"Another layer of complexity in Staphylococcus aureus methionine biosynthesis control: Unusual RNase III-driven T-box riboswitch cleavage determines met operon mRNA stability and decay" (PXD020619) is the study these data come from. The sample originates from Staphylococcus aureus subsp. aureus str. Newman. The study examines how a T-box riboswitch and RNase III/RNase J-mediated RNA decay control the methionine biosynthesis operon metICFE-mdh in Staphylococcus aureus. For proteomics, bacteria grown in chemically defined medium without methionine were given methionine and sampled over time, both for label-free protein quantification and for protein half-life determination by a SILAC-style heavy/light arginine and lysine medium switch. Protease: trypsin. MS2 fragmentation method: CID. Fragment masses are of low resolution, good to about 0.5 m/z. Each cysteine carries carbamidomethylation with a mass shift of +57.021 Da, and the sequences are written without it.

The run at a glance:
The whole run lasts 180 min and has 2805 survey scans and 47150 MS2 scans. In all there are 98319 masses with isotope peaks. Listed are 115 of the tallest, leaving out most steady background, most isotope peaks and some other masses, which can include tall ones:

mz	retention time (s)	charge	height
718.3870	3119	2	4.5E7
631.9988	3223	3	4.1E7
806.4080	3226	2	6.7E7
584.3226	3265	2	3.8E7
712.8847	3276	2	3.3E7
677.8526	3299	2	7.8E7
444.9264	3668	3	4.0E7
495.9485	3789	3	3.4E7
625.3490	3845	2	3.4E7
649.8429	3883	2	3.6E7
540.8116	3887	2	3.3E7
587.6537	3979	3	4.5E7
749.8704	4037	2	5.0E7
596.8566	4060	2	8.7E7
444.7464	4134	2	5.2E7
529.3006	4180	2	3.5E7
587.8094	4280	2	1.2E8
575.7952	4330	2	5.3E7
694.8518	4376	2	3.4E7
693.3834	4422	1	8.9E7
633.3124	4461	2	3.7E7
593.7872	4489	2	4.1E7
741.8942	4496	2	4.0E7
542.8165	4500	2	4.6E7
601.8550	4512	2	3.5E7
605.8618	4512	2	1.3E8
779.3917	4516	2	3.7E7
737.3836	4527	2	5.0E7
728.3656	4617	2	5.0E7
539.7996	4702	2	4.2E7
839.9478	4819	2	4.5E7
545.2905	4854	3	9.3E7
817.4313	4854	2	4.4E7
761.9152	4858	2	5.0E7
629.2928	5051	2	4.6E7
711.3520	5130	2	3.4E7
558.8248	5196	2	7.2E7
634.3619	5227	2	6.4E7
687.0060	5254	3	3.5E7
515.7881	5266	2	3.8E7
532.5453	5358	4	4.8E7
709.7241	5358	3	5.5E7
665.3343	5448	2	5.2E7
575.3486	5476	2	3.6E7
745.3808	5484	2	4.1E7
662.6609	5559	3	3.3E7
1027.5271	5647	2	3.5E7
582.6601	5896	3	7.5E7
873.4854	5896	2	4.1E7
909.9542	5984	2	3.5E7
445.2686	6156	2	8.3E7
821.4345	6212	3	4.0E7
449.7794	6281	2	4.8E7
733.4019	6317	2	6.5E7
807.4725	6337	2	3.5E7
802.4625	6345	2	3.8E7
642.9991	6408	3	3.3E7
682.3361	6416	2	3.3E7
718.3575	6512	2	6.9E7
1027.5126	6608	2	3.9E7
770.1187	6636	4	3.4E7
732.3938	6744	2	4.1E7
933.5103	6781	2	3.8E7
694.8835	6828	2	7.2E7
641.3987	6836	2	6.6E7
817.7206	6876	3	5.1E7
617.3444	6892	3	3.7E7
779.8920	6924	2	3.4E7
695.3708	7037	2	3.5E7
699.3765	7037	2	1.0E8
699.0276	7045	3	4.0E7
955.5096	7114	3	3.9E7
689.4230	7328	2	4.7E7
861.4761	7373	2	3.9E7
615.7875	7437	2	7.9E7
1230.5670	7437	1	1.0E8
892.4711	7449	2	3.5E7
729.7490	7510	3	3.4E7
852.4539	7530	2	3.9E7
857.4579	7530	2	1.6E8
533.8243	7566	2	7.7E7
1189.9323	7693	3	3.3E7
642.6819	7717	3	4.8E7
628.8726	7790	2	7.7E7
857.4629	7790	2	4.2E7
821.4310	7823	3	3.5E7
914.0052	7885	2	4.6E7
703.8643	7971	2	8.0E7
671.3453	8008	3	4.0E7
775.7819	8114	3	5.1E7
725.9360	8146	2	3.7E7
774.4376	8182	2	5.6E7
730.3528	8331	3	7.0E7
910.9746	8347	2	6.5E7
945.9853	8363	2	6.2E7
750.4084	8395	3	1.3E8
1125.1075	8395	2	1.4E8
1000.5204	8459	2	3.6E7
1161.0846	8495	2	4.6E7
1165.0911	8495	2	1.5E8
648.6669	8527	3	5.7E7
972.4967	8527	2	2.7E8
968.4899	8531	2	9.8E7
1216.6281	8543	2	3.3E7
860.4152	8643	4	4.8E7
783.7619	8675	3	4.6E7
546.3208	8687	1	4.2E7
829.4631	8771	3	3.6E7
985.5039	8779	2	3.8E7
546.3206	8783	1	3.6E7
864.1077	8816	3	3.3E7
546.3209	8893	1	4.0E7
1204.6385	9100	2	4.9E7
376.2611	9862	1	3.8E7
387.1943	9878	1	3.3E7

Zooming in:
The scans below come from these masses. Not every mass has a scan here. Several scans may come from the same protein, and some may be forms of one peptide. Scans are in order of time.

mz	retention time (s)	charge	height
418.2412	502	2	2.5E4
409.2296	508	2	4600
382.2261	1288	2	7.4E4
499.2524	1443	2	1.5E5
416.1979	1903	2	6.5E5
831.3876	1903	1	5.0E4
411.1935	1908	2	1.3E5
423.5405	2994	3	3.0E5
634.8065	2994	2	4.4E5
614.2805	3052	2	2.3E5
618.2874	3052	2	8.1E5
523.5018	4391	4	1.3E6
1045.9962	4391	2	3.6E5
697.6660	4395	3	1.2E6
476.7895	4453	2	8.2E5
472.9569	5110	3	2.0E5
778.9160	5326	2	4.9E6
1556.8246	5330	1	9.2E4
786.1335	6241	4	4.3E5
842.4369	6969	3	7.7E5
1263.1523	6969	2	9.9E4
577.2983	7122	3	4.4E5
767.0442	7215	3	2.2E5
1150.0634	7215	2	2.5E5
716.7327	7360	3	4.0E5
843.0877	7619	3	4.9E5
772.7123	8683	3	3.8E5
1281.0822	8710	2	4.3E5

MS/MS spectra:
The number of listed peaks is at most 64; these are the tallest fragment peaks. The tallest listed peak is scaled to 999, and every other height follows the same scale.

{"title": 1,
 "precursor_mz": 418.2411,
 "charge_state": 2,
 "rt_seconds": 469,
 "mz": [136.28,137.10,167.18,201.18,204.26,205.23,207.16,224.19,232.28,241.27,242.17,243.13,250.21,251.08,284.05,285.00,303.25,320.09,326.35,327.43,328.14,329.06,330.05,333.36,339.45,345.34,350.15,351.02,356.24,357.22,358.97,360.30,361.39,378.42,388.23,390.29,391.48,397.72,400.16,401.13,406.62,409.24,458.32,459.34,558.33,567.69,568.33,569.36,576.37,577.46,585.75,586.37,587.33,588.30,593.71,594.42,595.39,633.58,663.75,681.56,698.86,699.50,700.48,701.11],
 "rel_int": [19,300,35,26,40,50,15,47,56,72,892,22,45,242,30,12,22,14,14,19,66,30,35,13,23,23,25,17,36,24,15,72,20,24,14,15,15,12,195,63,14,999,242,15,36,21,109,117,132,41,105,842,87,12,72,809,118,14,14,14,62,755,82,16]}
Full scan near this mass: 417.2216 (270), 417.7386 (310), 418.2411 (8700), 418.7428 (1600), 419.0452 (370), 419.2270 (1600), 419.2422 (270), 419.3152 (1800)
Fragment assignments:
242.17 y_2 +GR(+10.01)
357.22 y_3 +D
458.32 y_4 +T
586.37 y_5 +Q
699.50 y_6 +I
250.21 b_2 +K(+8.01)I
378.42 b_3 +Q
594.42 b_5 +TD
167.18 y_1-H2O
224.19 y_2-H2O
568.33 y_5-H2O
569.36 y_5-NH3
232.28 b_2-H2O
360.30 b_3-H2O
576.37 b_5-H2O
409.24 precursor-H2O²⁺
459.34 y_4 iso1
587.33 y_5 iso1
595.39 b_5 iso1
700.48 y_6 iso1
Sequence: K(+8.01)IQTDGR(+10.01), very high, 99%
Source protein: Putative septation protein SpoVG (spoVG, A6QEF1)

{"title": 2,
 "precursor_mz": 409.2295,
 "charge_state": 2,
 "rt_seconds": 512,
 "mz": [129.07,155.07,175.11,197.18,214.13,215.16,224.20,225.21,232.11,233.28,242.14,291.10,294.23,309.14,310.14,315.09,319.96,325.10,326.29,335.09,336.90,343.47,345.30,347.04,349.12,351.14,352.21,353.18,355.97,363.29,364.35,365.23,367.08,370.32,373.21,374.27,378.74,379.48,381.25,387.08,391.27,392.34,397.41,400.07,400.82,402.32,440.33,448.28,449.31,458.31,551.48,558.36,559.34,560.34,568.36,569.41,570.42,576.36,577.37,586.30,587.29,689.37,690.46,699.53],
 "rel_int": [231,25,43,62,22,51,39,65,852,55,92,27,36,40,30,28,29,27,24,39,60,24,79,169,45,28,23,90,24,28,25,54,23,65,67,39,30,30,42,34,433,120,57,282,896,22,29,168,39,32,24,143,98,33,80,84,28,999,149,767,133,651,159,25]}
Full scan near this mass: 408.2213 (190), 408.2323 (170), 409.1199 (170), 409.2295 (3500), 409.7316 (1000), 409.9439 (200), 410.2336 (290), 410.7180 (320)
Fragment assignments:
175.11 y_1 +R
232.11 y_2 +G
347.04 y_3 +D
448.28 y_4 +T
576.36 y_5 +Q
689.37 y_6 +I
242.14 b_2 +KI
370.32 b_3 +Q
586.30 b_5 +TD
224.20 b_2-H2O
225.21 b_2-NH3
353.18 b_3-NH3
568.36 b_5-H2O
569.41 b_5-NH3
558.36 a_5 or y_5-H2O
400.07 precursor-H2O²⁺
449.31 y_4 iso1
570.42 b_5-NH3 iso1
577.37 y_5 iso1
587.29 b_5 iso1
690.46 y_6 iso1
Sequence: KIQTDGR, very high, 99%
Source protein: Putative septation protein SpoVG (spoVG, A6QEF1)

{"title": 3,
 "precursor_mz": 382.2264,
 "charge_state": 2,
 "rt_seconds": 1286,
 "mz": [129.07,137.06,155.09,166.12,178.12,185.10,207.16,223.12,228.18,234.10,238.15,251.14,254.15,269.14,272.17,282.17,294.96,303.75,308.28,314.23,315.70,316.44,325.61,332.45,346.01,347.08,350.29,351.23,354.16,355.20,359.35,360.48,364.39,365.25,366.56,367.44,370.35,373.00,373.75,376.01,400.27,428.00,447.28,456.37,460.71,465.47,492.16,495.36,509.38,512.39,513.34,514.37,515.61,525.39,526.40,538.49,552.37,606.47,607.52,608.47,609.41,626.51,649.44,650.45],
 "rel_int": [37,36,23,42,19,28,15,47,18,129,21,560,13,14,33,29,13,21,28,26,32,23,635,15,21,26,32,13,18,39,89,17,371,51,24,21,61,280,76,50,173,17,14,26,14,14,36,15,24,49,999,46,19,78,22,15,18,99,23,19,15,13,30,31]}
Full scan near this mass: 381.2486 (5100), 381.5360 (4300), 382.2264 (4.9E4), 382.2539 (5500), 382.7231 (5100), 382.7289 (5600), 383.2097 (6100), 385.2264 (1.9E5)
Fragment assignments:
155.09 y_1 +K(+8.01)
513.34 y_4 +NFP
251.14 b_3 +K(+8.01)GG
512.39 b_5 +NF
234.10 b_3-NH3
166.12 a_2
223.12 a_3
373.00 precursor-H2O²⁺
514.37 y_4 iso1
Sequence: K(+8.01)GGNFPK(+8.01), moderate, 70%; anything else, very low, 30%
Source protein: Uncharacterized protein (G0004_11085, A0A6B5GVN6), if the peptide is right

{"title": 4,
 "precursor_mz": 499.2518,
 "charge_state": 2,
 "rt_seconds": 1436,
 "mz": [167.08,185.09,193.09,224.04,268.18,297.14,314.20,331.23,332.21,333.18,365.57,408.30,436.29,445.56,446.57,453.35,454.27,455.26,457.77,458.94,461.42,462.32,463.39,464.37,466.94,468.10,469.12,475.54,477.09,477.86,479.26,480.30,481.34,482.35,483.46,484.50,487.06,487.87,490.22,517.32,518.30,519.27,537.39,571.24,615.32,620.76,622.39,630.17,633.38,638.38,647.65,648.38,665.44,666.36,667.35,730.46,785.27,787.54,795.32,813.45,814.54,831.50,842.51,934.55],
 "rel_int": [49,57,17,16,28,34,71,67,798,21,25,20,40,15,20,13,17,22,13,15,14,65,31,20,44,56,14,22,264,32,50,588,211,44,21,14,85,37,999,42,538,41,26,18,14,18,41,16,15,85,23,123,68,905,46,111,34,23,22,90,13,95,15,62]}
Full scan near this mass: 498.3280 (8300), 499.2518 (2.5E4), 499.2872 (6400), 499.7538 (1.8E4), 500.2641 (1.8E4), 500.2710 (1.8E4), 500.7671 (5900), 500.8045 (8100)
Fragment assignments:
185.09 y_1 +R(+10.01)
332.21 y_2 +F
518.30 y_4 +GE
730.46 y_6 +PD
831.50 y_7 +T
268.18 b_2 +R(+10.01)T
480.30 b_4 +PD
537.39 b_5 +G
666.36 b_6 +E
813.45 b_7 +F
167.08 y_1-H2O
314.20 y_2-H2O
462.32 b_4-H2O
648.38 b_6-H2O
795.32 b_7-H2O
638.38 a_6
490.22 precursor-H2O²⁺
481.34 b_4 iso1
667.35 b_6 iso1
814.54 b_7 iso1
Sequence: R(+10.01)TPDGEFR(+10.01), very high, 99%
Source protein: Putative septation protein SpoVG (spoVG, A6QEF1)

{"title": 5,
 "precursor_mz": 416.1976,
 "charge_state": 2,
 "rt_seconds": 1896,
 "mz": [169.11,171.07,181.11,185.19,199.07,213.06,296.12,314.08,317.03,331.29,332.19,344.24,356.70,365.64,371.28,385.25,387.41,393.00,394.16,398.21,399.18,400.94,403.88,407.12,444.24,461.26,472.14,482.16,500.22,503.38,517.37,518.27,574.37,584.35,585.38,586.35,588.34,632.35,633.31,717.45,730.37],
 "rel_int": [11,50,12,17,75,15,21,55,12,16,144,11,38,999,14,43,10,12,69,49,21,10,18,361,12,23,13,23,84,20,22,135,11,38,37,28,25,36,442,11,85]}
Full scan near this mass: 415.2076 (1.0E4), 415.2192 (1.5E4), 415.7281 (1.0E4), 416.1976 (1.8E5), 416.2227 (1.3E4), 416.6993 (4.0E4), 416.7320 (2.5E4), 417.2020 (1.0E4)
Compared with scan 4, the neutral mass is about 166.11 Da lighter. Shared peaks include scan 4's y_1, y_2, y_4 and y_6. Shifted by that mass: scan 4's b_4 to 314.08 (b_3 here), b_6 to 500.22 (b_5 here).
Fragment assignments:
185.19 y_1 +R(+10.01)
332.19 y_2 +F
461.26 y_3 +E
518.27 y_4 +G
633.31 y_5 +D
730.37 y_6 +P
365.64 y_6²⁺
199.07 b_2 +TP
314.08 b_3 +D
500.22 b_5 +GE
356.70 y_6-H2O²⁺
296.12 b_3-H2O
482.16 b_5-H2O
171.07 a_2
407.12 precursor-H2O²⁺
Sequence: TPDGEFR(+10.01), very high, 99%
Source protein: Putative septation protein SpoVG (spoVG, A6QEF1)

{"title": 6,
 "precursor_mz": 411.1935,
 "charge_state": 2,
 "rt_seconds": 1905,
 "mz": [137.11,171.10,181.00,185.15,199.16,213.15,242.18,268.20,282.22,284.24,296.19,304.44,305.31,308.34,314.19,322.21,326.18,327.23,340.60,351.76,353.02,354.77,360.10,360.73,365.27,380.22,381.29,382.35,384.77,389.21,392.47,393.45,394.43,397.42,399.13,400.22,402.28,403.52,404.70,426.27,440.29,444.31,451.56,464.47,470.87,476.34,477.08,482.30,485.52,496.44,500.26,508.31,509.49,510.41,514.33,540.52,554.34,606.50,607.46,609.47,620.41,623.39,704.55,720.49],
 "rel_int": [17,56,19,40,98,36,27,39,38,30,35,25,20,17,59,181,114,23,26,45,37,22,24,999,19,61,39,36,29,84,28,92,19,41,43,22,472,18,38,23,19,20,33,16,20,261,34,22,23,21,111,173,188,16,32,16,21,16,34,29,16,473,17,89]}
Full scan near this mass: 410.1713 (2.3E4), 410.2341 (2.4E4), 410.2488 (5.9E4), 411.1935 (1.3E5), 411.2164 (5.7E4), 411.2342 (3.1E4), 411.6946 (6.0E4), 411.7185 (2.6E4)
Relative to scan 5, this peptide measures about 10.01 Da lighter. Recurring here: scan 5's b_2, b_3 and b_5. Shifted by that mass, divided by the ion's charge: scan 5's y_2 to 322.21, y_4 to 508.31, y_5 to 623.39, y_6 to 720.49, y_6²⁺ to 360.73.
Fragment assignments:
322.21 y_2 +FR
508.31 y_4 +GE
623.39 y_5 +D
720.49 y_6 +P
360.73 y_6²⁺
199.16 b_2 +TP
314.19 b_3 +D
500.26 b_5 +GE
296.19 b_3-H2O
482.30 b_5-H2O
171.10 a_2
402.28 precursor-H2O²⁺
Sequence: TPDGEFR, very high, 98%
Source protein: Putative septation protein SpoVG (spoVG, A6QEF1)

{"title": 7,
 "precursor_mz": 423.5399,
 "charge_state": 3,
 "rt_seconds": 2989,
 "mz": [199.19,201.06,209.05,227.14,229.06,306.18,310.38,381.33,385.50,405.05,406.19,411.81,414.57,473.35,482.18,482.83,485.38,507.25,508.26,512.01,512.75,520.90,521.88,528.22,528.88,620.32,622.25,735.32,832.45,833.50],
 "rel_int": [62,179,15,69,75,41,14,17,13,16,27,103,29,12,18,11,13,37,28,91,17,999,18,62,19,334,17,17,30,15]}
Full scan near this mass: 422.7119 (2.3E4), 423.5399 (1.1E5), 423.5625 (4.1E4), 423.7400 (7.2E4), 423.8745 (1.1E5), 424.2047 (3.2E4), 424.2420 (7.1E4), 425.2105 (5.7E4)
Fragment assignments:
306.18 y_2 +MR
622.25 y_5 +NSD
735.32 y_6 +I
832.45 y_7 +P
520.90 y_9²⁺ +AH
229.06 b_2 +DI
512.01 y_9-H2O²⁺
201.06 a_2
833.50 y_7 iso1
Sequence: DIAHPINSDMR, very high, 99%
Source protein: Putative septation protein SpoVG (spoVG, A6QEF1)

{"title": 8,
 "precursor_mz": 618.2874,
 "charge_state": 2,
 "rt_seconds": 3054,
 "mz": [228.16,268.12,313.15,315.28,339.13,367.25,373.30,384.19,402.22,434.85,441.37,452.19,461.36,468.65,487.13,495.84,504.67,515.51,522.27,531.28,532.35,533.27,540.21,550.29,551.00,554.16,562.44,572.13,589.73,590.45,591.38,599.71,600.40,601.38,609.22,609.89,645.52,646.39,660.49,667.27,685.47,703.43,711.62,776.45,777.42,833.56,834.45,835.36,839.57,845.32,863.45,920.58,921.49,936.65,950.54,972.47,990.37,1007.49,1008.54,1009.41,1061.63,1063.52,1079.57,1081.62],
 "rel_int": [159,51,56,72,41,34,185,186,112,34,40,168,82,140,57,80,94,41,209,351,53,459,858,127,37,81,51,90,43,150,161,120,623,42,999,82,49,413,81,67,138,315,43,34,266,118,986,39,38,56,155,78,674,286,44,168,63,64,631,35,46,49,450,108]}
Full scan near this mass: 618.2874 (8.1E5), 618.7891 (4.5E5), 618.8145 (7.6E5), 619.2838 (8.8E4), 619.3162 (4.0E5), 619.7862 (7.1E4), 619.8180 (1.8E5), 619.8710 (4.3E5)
Fragment assignments:
373.30 y_3 +SMK(+8.01)
533.27 y_4 +C
646.39 y_5 +I
777.42 y_6 +M
834.45 y_7 +G
921.49 y_8 +S
461.36 y_8²⁺
1008.54 y_9 +S
1079.57 y_10 +A
540.21 y_10²⁺
228.16 b_3 +GVA
315.28 b_4 +S
402.22 b_5 +S
703.43 b_8 +GMI
863.45 b_9 +C
950.54 b_10 +S
1081.62 b_11 +M
495.84 y_9-H2O²⁺
1061.63 y_10-H2O
384.19 b_5-H2O
441.37 b_6-H2O
685.47 b_8-H2O
1063.52 b_11-H2O
609.22 precursor-H2O²⁺
835.36 y_7 iso1
1009.41 y_9 iso1
Sequence: GVASSGMICSMK(+8.01), very high, 99%
Source protein: Uncharacterized protein (NWMN_1635, A0A0H3KDC8)

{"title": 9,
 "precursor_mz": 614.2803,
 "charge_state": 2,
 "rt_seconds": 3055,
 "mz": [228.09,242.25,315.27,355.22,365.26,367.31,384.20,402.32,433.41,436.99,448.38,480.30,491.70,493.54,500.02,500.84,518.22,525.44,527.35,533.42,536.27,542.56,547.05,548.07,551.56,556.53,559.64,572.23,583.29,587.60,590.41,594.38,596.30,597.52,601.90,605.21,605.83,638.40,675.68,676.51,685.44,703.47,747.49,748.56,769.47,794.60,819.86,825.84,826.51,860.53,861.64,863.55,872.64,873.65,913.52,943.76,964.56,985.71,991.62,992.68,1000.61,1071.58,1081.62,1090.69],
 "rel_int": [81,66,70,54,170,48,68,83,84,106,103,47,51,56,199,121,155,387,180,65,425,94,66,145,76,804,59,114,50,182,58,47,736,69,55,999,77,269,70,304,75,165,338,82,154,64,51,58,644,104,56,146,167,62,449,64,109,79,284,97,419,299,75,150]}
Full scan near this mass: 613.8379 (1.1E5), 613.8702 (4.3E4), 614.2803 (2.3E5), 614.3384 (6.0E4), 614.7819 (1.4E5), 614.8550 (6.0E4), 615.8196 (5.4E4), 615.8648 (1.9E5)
Compared with scan 8, the neutral mass is about 8.01 Da lighter. Recurring here: scan 8's b_4, b_5, b_8, b_9 and b_11. Moved by the same mass: scan 8's y_3 to 365.26, y_4 to 525.44, y_5 to 638.40, y_6 to 769.47, y_7 to 826.51.
Fragment assignments:
365.26 y_3 +SMK
525.44 y_4 +C
638.40 y_5 +I
769.47 y_6 +M
826.51 y_7 +G
913.52 y_8 +S
1000.61 y_9 +S
1071.58 y_10 +A
536.27 y_10²⁺
315.27 b_4
402.32 b_5 +S
590.41 b_7 +GM
703.47 b_8 +I
863.55 b_9 +C
1081.62 b_11 +SM
448.38 y_8-H2O²⁺
527.35 y_10-H2O²⁺
384.20 b_5-H2O
685.44 b_8-H2O
605.21 precursor-H2O²⁺
Sequence: GVASSGMICSMK, very high, 99%
Source protein: Uncharacterized protein (NWMN_1635, A0A0H3KDC8)

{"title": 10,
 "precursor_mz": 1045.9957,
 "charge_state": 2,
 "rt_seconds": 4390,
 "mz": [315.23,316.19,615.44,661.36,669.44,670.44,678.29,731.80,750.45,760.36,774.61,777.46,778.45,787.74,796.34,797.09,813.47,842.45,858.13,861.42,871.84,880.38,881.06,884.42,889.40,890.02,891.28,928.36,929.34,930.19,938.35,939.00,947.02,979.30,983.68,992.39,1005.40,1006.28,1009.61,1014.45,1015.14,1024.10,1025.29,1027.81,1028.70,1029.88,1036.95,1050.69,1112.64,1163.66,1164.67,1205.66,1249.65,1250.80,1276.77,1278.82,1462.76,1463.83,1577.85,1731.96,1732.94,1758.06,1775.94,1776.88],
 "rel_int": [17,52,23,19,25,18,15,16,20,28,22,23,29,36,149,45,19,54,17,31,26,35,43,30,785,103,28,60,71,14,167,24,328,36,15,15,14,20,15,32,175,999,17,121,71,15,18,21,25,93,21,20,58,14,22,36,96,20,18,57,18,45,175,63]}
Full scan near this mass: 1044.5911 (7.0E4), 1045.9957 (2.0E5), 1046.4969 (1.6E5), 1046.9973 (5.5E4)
Fragment assignments:
316.19 y_2 +MR(+10.01)
842.45 y_7
1050.69 y_9 +AH
1163.66 y_10 +I
889.40 y_15²⁺
947.02 y_16²⁺ +D
813.47 b_7
928.36 b_8 +D
1112.64 b_10 +IA
1249.65 b_11 +H
1775.94 b_16
615.44 y_5-NH3
796.34 b_7-NH3
938.35 y_16-H2O²⁺ or y_16-NH3²⁺
1164.67 y_10 iso1
1250.80 b_11 iso1
1776.88 b_16 iso1
Sequence: TPDGEFR(+10.01)DIAHPINSDMR(+10.01), very high, 99%
Source protein: Putative septation protein SpoVG (spoVG, A6QEF1)

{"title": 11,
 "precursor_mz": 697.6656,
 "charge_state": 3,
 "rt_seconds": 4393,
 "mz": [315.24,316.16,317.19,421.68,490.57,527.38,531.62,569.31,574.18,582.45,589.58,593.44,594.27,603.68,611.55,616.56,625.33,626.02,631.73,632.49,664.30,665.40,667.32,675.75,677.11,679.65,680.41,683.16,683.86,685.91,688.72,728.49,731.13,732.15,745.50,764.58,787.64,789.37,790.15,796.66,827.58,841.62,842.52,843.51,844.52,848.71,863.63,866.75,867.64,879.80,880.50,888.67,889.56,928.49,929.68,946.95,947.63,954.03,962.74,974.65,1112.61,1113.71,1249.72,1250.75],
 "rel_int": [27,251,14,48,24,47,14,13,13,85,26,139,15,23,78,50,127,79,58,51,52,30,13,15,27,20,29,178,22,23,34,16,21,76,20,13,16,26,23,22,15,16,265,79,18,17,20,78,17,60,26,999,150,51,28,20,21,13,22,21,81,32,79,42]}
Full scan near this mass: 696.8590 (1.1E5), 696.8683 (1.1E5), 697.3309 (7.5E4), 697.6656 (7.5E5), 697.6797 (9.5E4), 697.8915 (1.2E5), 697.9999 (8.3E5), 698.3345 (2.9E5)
Same neutral mass as scan 10, in a different charge state and at about the same time. Recurring here: scan 10's b_8, b_10, b_11, y_2, y_7 and y_16²⁺.
Fragment assignments:
316.16 y_2 +MR(+10.01)
842.52 y_7
582.45 y_10²⁺ +IAH
796.66 y_13²⁺ +FR(+10.01)D
593.44 y_15³⁺ +GE
946.95 y_16²⁺ +D
928.49 b_8
1112.61 b_10 +IA
1249.72 b_11 +H
625.33 b_11²⁺
888.67 b_16²⁺
843.51 y_7 iso1
929.68 b_8 iso1
1113.71 b_10 iso1
1250.75 b_11 iso1
Sequence: TPDGEFR(+10.01)DIAHPINSDMR(+10.01), very high, 99%
Source protein: Putative septation protein SpoVG (spoVG, A6QEF1)

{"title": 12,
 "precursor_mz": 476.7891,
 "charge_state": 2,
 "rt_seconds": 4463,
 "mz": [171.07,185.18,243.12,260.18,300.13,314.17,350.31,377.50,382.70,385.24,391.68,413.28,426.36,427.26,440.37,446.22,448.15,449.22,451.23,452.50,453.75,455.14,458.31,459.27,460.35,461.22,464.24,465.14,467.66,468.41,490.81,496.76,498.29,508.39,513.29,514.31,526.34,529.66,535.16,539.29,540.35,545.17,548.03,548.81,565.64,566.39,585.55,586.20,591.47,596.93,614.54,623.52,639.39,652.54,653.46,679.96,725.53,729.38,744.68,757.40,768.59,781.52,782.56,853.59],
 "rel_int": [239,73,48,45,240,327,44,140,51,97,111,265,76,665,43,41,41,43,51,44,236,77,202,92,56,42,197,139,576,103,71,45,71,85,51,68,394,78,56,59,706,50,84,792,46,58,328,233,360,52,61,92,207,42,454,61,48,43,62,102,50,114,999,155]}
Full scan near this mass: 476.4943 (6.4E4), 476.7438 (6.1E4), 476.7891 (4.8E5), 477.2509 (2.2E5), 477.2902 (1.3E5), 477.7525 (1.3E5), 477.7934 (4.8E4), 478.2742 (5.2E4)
Fragment assignments:
185.18 y_1 +R(+10.01)
314.17 y_2 +E
427.26 y_3 +L
540.35 y_4 +L
653.46 y_5 +L
782.56 y_6 +E
391.68 y_6²⁺
853.59 y_7 +A
171.07 b_2 +VA
300.13 b_3 +E
413.28 b_4 +L
526.34 b_5 +L
639.39 b_6 +L
768.59 b_7 +E
508.39 b_5-H2O
385.24 a_4
498.29 a_5
467.66 precursor-H2O²⁺
Sequence: VAELLLER(+10.01), very high, 99%
Source protein: Transcription termination factor Rho (rho, A0A0H3KHZ8)

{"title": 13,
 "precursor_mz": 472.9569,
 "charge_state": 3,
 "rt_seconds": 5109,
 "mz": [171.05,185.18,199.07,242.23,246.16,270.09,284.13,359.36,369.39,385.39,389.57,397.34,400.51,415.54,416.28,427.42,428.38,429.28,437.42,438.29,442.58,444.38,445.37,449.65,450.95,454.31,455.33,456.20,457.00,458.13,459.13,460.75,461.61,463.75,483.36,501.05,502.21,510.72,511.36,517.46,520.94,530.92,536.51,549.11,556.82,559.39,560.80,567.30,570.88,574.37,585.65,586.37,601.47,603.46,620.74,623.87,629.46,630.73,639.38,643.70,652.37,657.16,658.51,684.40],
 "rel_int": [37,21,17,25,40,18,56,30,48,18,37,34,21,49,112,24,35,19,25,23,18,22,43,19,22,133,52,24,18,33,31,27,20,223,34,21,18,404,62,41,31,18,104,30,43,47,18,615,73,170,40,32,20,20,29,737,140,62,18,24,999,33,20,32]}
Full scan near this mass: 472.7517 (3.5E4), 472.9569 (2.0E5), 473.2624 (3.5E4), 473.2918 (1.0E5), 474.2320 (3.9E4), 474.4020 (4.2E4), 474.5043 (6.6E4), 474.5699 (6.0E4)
Fragment assignments:
185.18 y_1 +R(+10.01)
454.31 y_7²⁺
510.72 y_8²⁺ +L
567.30 y_9²⁺ +L
623.87 y_10²⁺ +L
652.37 y_11²⁺ +G
Sequence: LGLLLELNK(+8.01)TER(+10.01), very high, 99%
Source protein: Luciferase-like monooxygenase (NWMN_0331, A0A0H3K666)

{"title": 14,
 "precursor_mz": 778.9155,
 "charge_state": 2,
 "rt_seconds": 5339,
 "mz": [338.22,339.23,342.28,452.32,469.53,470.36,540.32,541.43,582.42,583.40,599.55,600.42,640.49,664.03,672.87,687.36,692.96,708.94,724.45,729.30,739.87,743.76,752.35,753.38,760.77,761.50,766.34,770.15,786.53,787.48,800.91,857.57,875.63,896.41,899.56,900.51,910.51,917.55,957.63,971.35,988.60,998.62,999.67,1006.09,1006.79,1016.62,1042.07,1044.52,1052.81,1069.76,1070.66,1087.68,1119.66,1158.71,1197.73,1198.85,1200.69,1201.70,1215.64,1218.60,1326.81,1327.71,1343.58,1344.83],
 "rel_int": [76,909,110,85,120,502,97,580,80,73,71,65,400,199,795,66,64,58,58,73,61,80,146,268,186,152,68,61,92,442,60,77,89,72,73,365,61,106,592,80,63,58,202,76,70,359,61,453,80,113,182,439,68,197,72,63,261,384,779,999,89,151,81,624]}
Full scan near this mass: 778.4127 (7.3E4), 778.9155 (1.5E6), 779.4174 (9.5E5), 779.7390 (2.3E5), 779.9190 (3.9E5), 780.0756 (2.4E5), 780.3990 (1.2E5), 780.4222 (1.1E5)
Fragment assignments:
339.23 y_3 +PSK(+8.01)
470.36 y_4 +M
541.43 y_5 +A
640.49 y_6 +V
787.48 y_7 +F
900.51 y_8 +L
957.63 y_9 +G
1044.52 y_10 +S
1158.71 y_11 +N
1215.64 y_12 +G
1344.83 y_13 +E
672.87 y_13²⁺
342.28 b_3 +VIE
917.55 b_9
1016.62 b_10 +V
1087.68 b_11 +A
1218.60 b_12 +M
452.32 y_4-H2O
1197.73 y_12-H2O
1326.81 y_13-H2O
1327.71 y_13-NH3
664.03 y_13-H2O²⁺
582.42 b_6-H2O
752.35 b_8-H2O
753.38 b_8-NH3
899.56 b_9-H2O
998.62 b_10-H2O
999.67 b_10-NH3
1069.76 b_11-H2O
1070.66 b_11-NH3
1200.69 b_12-H2O
1201.70 b_12-NH3
988.60 a_10
770.15 precursor-H2O²⁺
1198.85 y_12-H2O iso1
Sequence: VIEGNSGLFVAMPSK(+8.01), very high, 99%
Source protein: Putative septation protein SpoVG (spoVG, A6QEF1)

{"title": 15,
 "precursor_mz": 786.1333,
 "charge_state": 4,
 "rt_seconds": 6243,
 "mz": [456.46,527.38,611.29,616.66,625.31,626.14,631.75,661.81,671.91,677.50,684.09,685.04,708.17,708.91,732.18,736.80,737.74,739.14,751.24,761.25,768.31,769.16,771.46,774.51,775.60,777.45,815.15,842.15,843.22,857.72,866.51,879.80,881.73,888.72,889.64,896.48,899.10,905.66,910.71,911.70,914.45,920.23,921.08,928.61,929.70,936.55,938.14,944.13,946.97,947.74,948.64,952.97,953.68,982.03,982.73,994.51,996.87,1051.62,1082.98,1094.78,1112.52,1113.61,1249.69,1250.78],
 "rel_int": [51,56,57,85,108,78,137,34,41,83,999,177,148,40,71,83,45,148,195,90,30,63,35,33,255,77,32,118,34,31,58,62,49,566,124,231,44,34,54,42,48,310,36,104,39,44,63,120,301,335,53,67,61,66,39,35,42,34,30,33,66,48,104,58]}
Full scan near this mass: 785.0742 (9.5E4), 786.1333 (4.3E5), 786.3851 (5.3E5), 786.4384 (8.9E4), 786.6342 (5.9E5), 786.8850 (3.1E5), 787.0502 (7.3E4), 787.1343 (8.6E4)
Against scan 10, the neutral mass is about 1050.53 Da heavier. Shared peaks include scan 10's b_8, b_10 and b_11.
Fragment assignments:
684.09 y_11²⁺
842.15 y_14²⁺ +NSD
946.97 y_16²⁺ +PI
631.75 y_16³⁺
677.50 y_17³⁺ +H
739.14 y_19³⁺ +IA
928.61 b_8
1112.52 b_10 +IA
1249.69 b_11 +H
625.31 b_11²⁺
888.72 b_16²⁺
896.48 b_23³⁺
920.23 b_24³⁺ +A
929.70 b_8 iso1
1113.61 b_10 iso1
1250.78 b_11 iso1
Sequence: TPDGEFR(+10.01)DIAHPINSDMR(+10.01)QEIQDAVMK(+8.01), very high, 99%
Source protein: Putative septation protein SpoVG (spoVG, A6QEF1)

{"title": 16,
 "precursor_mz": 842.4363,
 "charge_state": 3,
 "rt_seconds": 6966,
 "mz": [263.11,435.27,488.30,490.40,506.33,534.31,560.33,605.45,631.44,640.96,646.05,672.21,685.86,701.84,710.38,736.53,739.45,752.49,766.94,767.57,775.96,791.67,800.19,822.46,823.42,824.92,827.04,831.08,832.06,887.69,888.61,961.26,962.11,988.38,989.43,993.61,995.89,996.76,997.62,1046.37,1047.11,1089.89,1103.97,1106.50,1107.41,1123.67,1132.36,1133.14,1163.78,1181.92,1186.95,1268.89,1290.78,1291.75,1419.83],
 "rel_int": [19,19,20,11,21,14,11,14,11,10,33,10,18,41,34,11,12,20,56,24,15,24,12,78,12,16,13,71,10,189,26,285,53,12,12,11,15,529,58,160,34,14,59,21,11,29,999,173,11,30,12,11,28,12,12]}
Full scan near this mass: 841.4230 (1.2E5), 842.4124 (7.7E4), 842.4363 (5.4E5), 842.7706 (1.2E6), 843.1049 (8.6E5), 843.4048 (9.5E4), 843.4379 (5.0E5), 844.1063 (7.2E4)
Fragment assignments:
1290.78 y_11
646.05 y_11²⁺
710.38 y_12²⁺ +E
766.94 y_13²⁺ +I
831.08 y_14²⁺ +Q
887.69 y_15²⁺ +L
961.26 y_16²⁺ +F
996.76 y_17²⁺ +A
1046.37 y_18²⁺ +V
1103.97 y_19²⁺ +D
1132.36 y_20²⁺ +G
1106.50 b_10
1107.41 b_10 iso1
1291.75 y_11 iso1
Sequence: YVGDVAFLQIEPVEGELNYNKK, very high, 99%
Source protein: Uncharacterized protein (NWMN_1635, A0A0H3KDC8)

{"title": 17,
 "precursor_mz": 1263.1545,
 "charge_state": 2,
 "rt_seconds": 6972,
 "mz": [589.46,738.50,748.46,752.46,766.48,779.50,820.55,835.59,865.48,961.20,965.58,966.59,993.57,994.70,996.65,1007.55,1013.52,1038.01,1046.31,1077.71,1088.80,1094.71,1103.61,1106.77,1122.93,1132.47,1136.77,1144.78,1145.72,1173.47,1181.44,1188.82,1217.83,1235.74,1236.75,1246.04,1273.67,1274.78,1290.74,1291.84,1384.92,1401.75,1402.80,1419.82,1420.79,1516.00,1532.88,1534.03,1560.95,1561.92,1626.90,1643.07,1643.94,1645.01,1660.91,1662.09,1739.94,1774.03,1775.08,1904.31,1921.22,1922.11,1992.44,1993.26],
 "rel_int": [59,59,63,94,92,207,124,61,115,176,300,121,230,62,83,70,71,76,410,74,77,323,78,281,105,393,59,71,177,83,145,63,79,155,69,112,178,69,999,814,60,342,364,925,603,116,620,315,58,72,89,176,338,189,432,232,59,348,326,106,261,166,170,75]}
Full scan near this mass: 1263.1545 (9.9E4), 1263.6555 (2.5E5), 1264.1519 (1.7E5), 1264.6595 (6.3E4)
The same neutral mass as scan 16, at another charge and at about the same time. Recurring here: that scan's b_10, y_11, y_16²⁺, y_17²⁺, y_18²⁺, y_19²⁺ and y_20²⁺.
Fragment assignments:
779.50 y_6
965.58 y_8 +GE
1094.71 y_9 +E
1290.74 y_11 +PV
1419.82 y_12 +E
1532.88 y_13 +I
1660.91 y_14 +Q
1774.03 y_15 +L
1921.22 y_16 +F
961.20 y_16²⁺
996.65 y_17²⁺ +A
1046.31 y_18²⁺ +V
1103.61 y_19²⁺ +D
1132.47 y_20²⁺ +G
752.46 b_7
865.48 b_8 +L
993.57 b_9 +Q
1106.77 b_10 +I
1235.74 b_11 +E
1560.95 b_14 +PVE
1077.71 y_9-NH3
1273.67 y_11-NH3
1402.80 y_12-NH3
1643.94 y_14-NH3
1088.80 b_10-H2O
1217.83 b_11-H2O
966.59 y_8 iso1
994.70 b_9 iso1
1236.75 b_11 iso1
1274.78 y_11-NH3 iso1
1291.84 y_11 iso1
1420.79 y_12 iso1
1534.03 y_13 iso1
1645.01 y_14-NH3 iso1
1662.09 y_14 iso1
1775.08 y_15 iso1
1922.11 y_16 iso1
Sequence: YVGDVAFLQIEPVEGELNYNKK, very high, 99%
Source protein: Uncharacterized protein (NWMN_1635, A0A0H3KDC8)

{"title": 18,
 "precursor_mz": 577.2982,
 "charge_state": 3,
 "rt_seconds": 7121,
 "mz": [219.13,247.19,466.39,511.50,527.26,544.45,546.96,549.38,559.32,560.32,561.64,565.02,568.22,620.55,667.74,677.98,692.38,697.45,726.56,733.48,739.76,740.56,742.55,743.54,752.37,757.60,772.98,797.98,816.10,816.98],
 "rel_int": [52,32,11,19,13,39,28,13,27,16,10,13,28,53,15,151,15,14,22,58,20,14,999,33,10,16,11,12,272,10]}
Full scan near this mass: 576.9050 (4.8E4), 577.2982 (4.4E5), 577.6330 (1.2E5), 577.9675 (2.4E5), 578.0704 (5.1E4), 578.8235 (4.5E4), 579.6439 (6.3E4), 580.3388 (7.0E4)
Fragment assignments:
546.96 y_10²⁺
620.55 y_11²⁺ +F
677.98 y_12²⁺ +D
742.55 y_13²⁺ +E
816.10 y_14²⁺ +F
544.45 y_14³⁺
247.19 b_2 +VF
733.48 y_13-H2O²⁺
219.13 a_2
Sequence: VFEDFATLDLISHGR(+10.01), very high, 99%
Source protein: Luciferase-like monooxygenase (NWMN_0331, A0A0H3K666)

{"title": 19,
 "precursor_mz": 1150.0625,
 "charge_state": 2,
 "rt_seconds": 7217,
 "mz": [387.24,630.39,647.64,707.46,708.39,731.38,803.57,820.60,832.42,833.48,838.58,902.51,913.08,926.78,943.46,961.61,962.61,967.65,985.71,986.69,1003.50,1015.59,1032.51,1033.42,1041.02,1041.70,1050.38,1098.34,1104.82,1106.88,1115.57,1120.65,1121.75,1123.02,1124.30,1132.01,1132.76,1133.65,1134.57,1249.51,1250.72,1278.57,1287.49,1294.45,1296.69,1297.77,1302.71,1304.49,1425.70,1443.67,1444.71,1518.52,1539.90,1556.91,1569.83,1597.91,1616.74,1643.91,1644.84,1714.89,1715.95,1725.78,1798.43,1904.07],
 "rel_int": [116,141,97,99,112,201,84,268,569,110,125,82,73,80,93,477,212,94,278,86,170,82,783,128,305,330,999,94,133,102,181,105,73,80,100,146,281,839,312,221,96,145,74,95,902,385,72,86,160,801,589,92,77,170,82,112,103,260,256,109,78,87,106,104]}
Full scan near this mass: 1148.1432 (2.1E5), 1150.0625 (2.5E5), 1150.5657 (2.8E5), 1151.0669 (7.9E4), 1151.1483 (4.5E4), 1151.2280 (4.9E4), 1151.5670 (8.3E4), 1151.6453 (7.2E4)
Fragment assignments:
387.24 y_3 +AMR(+10.01)
630.39 y_5 +QD
731.38 y_6 +T
832.42 y_7 +T
961.61 y_8 +E
1032.51 y_9 +A
1133.65 y_10 +T
1296.69 y_11 +Y
1443.67 y_12 +F
1556.91 y_13 +L
1643.91 y_14 +S
1714.89 y_15 +A
1050.38 y_19²⁺
1106.88 y_20²⁺ +L
1003.50 b_10
1015.59 y_9-NH3
1115.57 y_10-H2O
1278.57 y_11-H2O
1425.70 y_12-H2O
1539.90 y_13-NH3
1041.02 y_19-H2O²⁺
838.58 b_9-H2O
985.71 b_10-H2O
833.48 y_7 iso1
962.61 y_8 iso1
986.69 b_10-H2O iso1
1033.42 y_9 iso1
1134.57 y_10 iso1
1297.77 y_11 iso1
1444.71 y_12 iso1
1644.84 y_14 iso1
1715.95 y_15 iso1
Sequence: SLPVSTASLFYTAETTQDAMR(+10.01), very high, 99%
Source protein: Luciferase-like monooxygenase (NWMN_0331, A0A0H3K666)

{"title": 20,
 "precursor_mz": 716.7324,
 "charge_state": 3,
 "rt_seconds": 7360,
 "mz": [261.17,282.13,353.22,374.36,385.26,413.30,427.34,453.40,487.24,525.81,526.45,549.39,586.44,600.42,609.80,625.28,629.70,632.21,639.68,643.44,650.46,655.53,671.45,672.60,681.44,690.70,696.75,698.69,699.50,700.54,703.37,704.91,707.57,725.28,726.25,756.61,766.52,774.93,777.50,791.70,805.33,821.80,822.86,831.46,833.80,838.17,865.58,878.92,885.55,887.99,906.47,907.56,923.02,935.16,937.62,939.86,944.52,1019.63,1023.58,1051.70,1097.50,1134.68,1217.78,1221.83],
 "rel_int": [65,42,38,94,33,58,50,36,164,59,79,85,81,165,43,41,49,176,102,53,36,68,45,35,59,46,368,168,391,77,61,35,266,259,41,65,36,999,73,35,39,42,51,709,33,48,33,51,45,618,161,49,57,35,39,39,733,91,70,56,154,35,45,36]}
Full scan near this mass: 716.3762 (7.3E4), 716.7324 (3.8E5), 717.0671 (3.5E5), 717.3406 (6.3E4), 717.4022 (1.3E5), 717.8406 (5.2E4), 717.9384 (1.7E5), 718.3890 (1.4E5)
Fragment assignments:
427.34 y_3 +LER(+10.01)
643.44 y_5 +TD
1097.50 y_9
549.39 y_9²⁺
632.21 y_10²⁺ +R(+10.01)
696.75 y_11²⁺ +E
774.93 y_13²⁺ +VG
831.46 y_14²⁺ +L
887.99 y_15²⁺ +L
944.52 y_16²⁺ +I
261.17 b_2 +LF
374.36 b_3 +I
487.24 b_4 +L
600.42 b_5 +L
699.50 b_6 +V
756.61 b_7 +G
885.55 b_8 +E
1051.70 b_9 +R(+10.01)
526.45 b_9²⁺
639.68 b_11²⁺ +PE
625.28 y_5-H2O
586.44 y_15-H2O³⁺
681.44 b_6-H2O
725.28 y_12²⁺ or y_6-NH3
700.54 b_6 iso1
Sequence: LFILLVGER(+10.01)PEEVTDLER(+10.01), very high, 99%
Source protein: Transcription termination factor Rho (rho, A0A0H3KHZ8)

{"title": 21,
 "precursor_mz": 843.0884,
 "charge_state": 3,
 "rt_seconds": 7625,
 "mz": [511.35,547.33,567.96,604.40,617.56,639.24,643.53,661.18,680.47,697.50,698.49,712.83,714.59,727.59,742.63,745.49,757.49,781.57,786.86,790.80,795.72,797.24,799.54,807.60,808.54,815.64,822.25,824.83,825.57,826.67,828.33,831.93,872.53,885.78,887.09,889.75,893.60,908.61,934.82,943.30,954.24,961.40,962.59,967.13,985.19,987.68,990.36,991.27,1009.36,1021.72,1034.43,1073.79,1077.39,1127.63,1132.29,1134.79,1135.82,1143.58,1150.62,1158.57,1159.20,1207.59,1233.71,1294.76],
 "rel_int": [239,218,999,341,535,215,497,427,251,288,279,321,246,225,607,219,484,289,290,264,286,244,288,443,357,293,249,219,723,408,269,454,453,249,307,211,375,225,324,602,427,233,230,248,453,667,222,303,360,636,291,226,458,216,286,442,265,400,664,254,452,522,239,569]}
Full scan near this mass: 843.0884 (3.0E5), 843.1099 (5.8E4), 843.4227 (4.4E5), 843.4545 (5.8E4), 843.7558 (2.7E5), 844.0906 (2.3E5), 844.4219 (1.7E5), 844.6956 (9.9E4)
Fragment assignments:
547.33 y_5
757.49 y_7 +PL
872.53 y_8 +D
987.68 y_9 +D
1150.62 y_10 +Y
1207.59 y_11 +G
604.40 y_11²⁺
1294.76 y_12 +S
697.50 y_13²⁺ +V
908.61 b_8
1021.72 b_9 +L
511.35 b_9²⁺
1134.79 b_10 +L
567.96 b_10²⁺
1233.71 b_11 +V
617.56 b_11²⁺
661.18 b_12²⁺ +S
934.82 b_17²⁺
991.27 b_18²⁺ +L
1077.39 b_20²⁺ +GD
1158.57 b_21²⁺ +Y
680.47 b_6-H2O or b_13-H2O²⁺
1135.82 b_10 iso1
Sequence: MLNHAMPILLVSGYDDPLGDYGK(+8.01), very high, 99%
Source protein: Hydrolase (NWMN_1210, A0A0H3KG67)

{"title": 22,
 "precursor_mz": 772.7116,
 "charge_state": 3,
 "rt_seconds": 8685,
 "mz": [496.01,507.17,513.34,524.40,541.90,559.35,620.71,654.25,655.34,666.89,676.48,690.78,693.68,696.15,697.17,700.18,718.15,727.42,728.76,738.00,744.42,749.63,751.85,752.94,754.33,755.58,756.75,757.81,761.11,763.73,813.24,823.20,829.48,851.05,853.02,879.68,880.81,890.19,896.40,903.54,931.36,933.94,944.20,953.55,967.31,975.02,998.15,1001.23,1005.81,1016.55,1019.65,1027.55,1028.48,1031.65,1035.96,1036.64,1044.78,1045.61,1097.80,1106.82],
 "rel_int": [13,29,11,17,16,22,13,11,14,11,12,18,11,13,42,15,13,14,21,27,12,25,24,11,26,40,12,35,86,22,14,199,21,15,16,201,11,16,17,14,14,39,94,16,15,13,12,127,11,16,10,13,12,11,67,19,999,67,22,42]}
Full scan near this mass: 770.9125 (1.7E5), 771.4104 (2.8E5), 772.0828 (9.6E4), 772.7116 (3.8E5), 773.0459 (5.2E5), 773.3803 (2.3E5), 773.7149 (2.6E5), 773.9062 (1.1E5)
Fragment assignments:
507.17 y_8²⁺
749.63 y_12²⁺
823.20 y_13²⁺ +F
879.68 y_14²⁺ +I
944.20 y_15²⁺ +E
1001.23 y_16²⁺ +N
1044.78 y_17²⁺ +S
559.35 b_5
Sequence: DISNEIFEELLAEHWFGTR(+10.01), very high, 99%
Source protein: Diadenylate cyclase (dacA, A0A0H3K9U9)

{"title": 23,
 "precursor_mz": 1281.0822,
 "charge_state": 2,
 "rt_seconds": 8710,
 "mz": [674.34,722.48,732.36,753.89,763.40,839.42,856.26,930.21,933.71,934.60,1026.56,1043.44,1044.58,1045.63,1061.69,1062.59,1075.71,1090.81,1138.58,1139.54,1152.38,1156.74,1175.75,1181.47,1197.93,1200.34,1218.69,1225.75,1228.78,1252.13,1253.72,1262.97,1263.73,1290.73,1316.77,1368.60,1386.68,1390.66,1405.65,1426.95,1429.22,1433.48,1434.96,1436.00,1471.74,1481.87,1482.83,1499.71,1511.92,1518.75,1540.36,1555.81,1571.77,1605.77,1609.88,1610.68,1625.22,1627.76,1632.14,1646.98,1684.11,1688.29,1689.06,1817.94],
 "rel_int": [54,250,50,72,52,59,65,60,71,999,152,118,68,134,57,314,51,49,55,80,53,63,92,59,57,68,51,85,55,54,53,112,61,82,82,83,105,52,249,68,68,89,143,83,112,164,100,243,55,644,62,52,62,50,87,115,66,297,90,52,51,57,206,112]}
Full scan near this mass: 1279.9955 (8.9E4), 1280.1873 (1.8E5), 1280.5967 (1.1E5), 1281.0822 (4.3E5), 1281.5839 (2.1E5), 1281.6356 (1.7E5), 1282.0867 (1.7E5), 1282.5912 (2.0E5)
Fragment assignments:
722.48 y_6
934.60 y_8 +PD
1062.59 y_9 +Q
1175.75 y_10 +I
1290.73 y_11 +D
1405.65 y_12 +D
1518.75 y_13 +L
1632.14 y_14 +I
1689.06 y_15 +G
1817.94 y_16 +E
930.21 b_8
1043.44 b_9 +I
1156.74 b_10 +L
1386.68 b_12 +DD
1499.71 b_13 +I
1627.76 b_14 +Q
1045.63 y_9-NH3
856.26 b_7-NH3
1026.56 b_9-NH3
1138.58 b_10-H2O
1139.54 b_10-NH3
1253.72 b_11-H2O
1368.60 b_12-H2O
1481.87 b_13-H2O
1609.88 b_14-H2O
1610.68 b_14-NH3
1471.74 a_13
1482.83 b_13-H2O iso1
Sequence: DGNYYMEGILDDIQPDGYGFLR(+10.01), high, 90%
Source protein: Transcription termination factor Rho (rho, A0A0H3KHZ8)

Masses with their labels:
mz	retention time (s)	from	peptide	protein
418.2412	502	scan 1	K(+8.01)IQTDGR(+10.01)	spoVG
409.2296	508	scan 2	KIQTDGR	spoVG
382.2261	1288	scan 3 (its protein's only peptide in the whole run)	K(+8.01)GGNFPK(+8.01) (uncertain)	Uncharacterized protein (A0A6B5GVN6), if the peptide is right (rests on one peptide)
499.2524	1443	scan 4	R(+10.01)TPDGEFR(+10.01)	spoVG
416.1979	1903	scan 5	TPDGEFR(+10.01)	spoVG
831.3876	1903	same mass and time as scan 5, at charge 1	TPDGEFR(+10.01)	spoVG
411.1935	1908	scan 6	TPDGEFR	spoVG
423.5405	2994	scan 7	DIAHPINSDMR	spoVG
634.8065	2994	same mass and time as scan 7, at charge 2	DIAHPINSDMR	spoVG
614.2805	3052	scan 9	GVASSGMICSMK	Uncharacterized protein (A0A0H3KDC8)
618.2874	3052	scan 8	GVASSGMICSMK(+8.01)	Uncharacterized protein (A0A0H3KDC8)
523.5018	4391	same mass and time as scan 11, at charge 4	TPDGEFR(+10.01)DIAHPINSDMR(+10.01)	spoVG
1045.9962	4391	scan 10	TPDGEFR(+10.01)DIAHPINSDMR(+10.01)	spoVG
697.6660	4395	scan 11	TPDGEFR(+10.01)DIAHPINSDMR(+10.01)	spoVG
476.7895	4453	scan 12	VAELLLER(+10.01)	rho
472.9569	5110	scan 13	LGLLLELNK(+8.01)TER(+10.01)	Luciferase-like monooxygenase (A0A0H3K666)
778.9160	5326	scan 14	VIEGNSGLFVAMPSK(+8.01)	spoVG
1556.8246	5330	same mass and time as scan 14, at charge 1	VIEGNSGLFVAMPSK(+8.01)	spoVG
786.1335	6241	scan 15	TPDGEFR(+10.01)DIAHPINSDMR(+10.01)QEIQDAVMK(+8.01)	spoVG
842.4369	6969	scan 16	YVGDVAFLQIEPVEGELNYNKK	Uncharacterized protein (A0A0H3KDC8)
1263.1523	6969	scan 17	YVGDVAFLQIEPVEGELNYNKK	Uncharacterized protein (A0A0H3KDC8)
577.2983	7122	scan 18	VFEDFATLDLISHGR(+10.01)	Luciferase-like monooxygenase (A0A0H3K666)
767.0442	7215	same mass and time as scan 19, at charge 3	SLPVSTASLFYTAETTQDAMR(+10.01)	Luciferase-like monooxygenase (A0A0H3K666)
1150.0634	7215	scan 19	SLPVSTASLFYTAETTQDAMR(+10.01)	Luciferase-like monooxygenase (A0A0H3K666)
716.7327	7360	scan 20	LFILLVGER(+10.01)PEEVTDLER(+10.01)	rho
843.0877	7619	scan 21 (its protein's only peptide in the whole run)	MLNHAMPILLVSGYDDPLGDYGK(+8.01)	Hydrolase (A0A0H3KG67) (rests on one peptide)
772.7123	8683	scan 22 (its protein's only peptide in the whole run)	DISNEIFEELLAEHWFGTR(+10.01)	dacA (rests on one peptide)
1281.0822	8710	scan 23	DGNYYMEGILDDIQPDGYGFLR(+10.01)	rho

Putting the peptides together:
- Scans 1, 2, 4, 5, 6, 7, 10, 11, 14 and 15: 7 peptides of Putative septation protein SpoVG (spoVG, A6QEF1). These scans cover residues 10-16 and 36-78 of its 100 residues.
- Scans 8, 9, 16 and 17: 2 peptides of Uncharacterized protein (NWMN_1635, A0A0H3KDC8). These scans cover residues 9-30 and 159-170 of its 198 residues.
- Scans 12, 20 and 23: 3 peptides of Transcription termination factor Rho (rho, A0A0H3KHZ8). These scans cover residues 58-79, 212-229 and 251-258 of its 438 residues.
- Scans 13, 18 and 19: 3 peptides of Luciferase-like monooxygenase (NWMN_0331, A0A0H3K666). These scans cover residues 102-116, 148-159 and 241-261 of its 353 residues.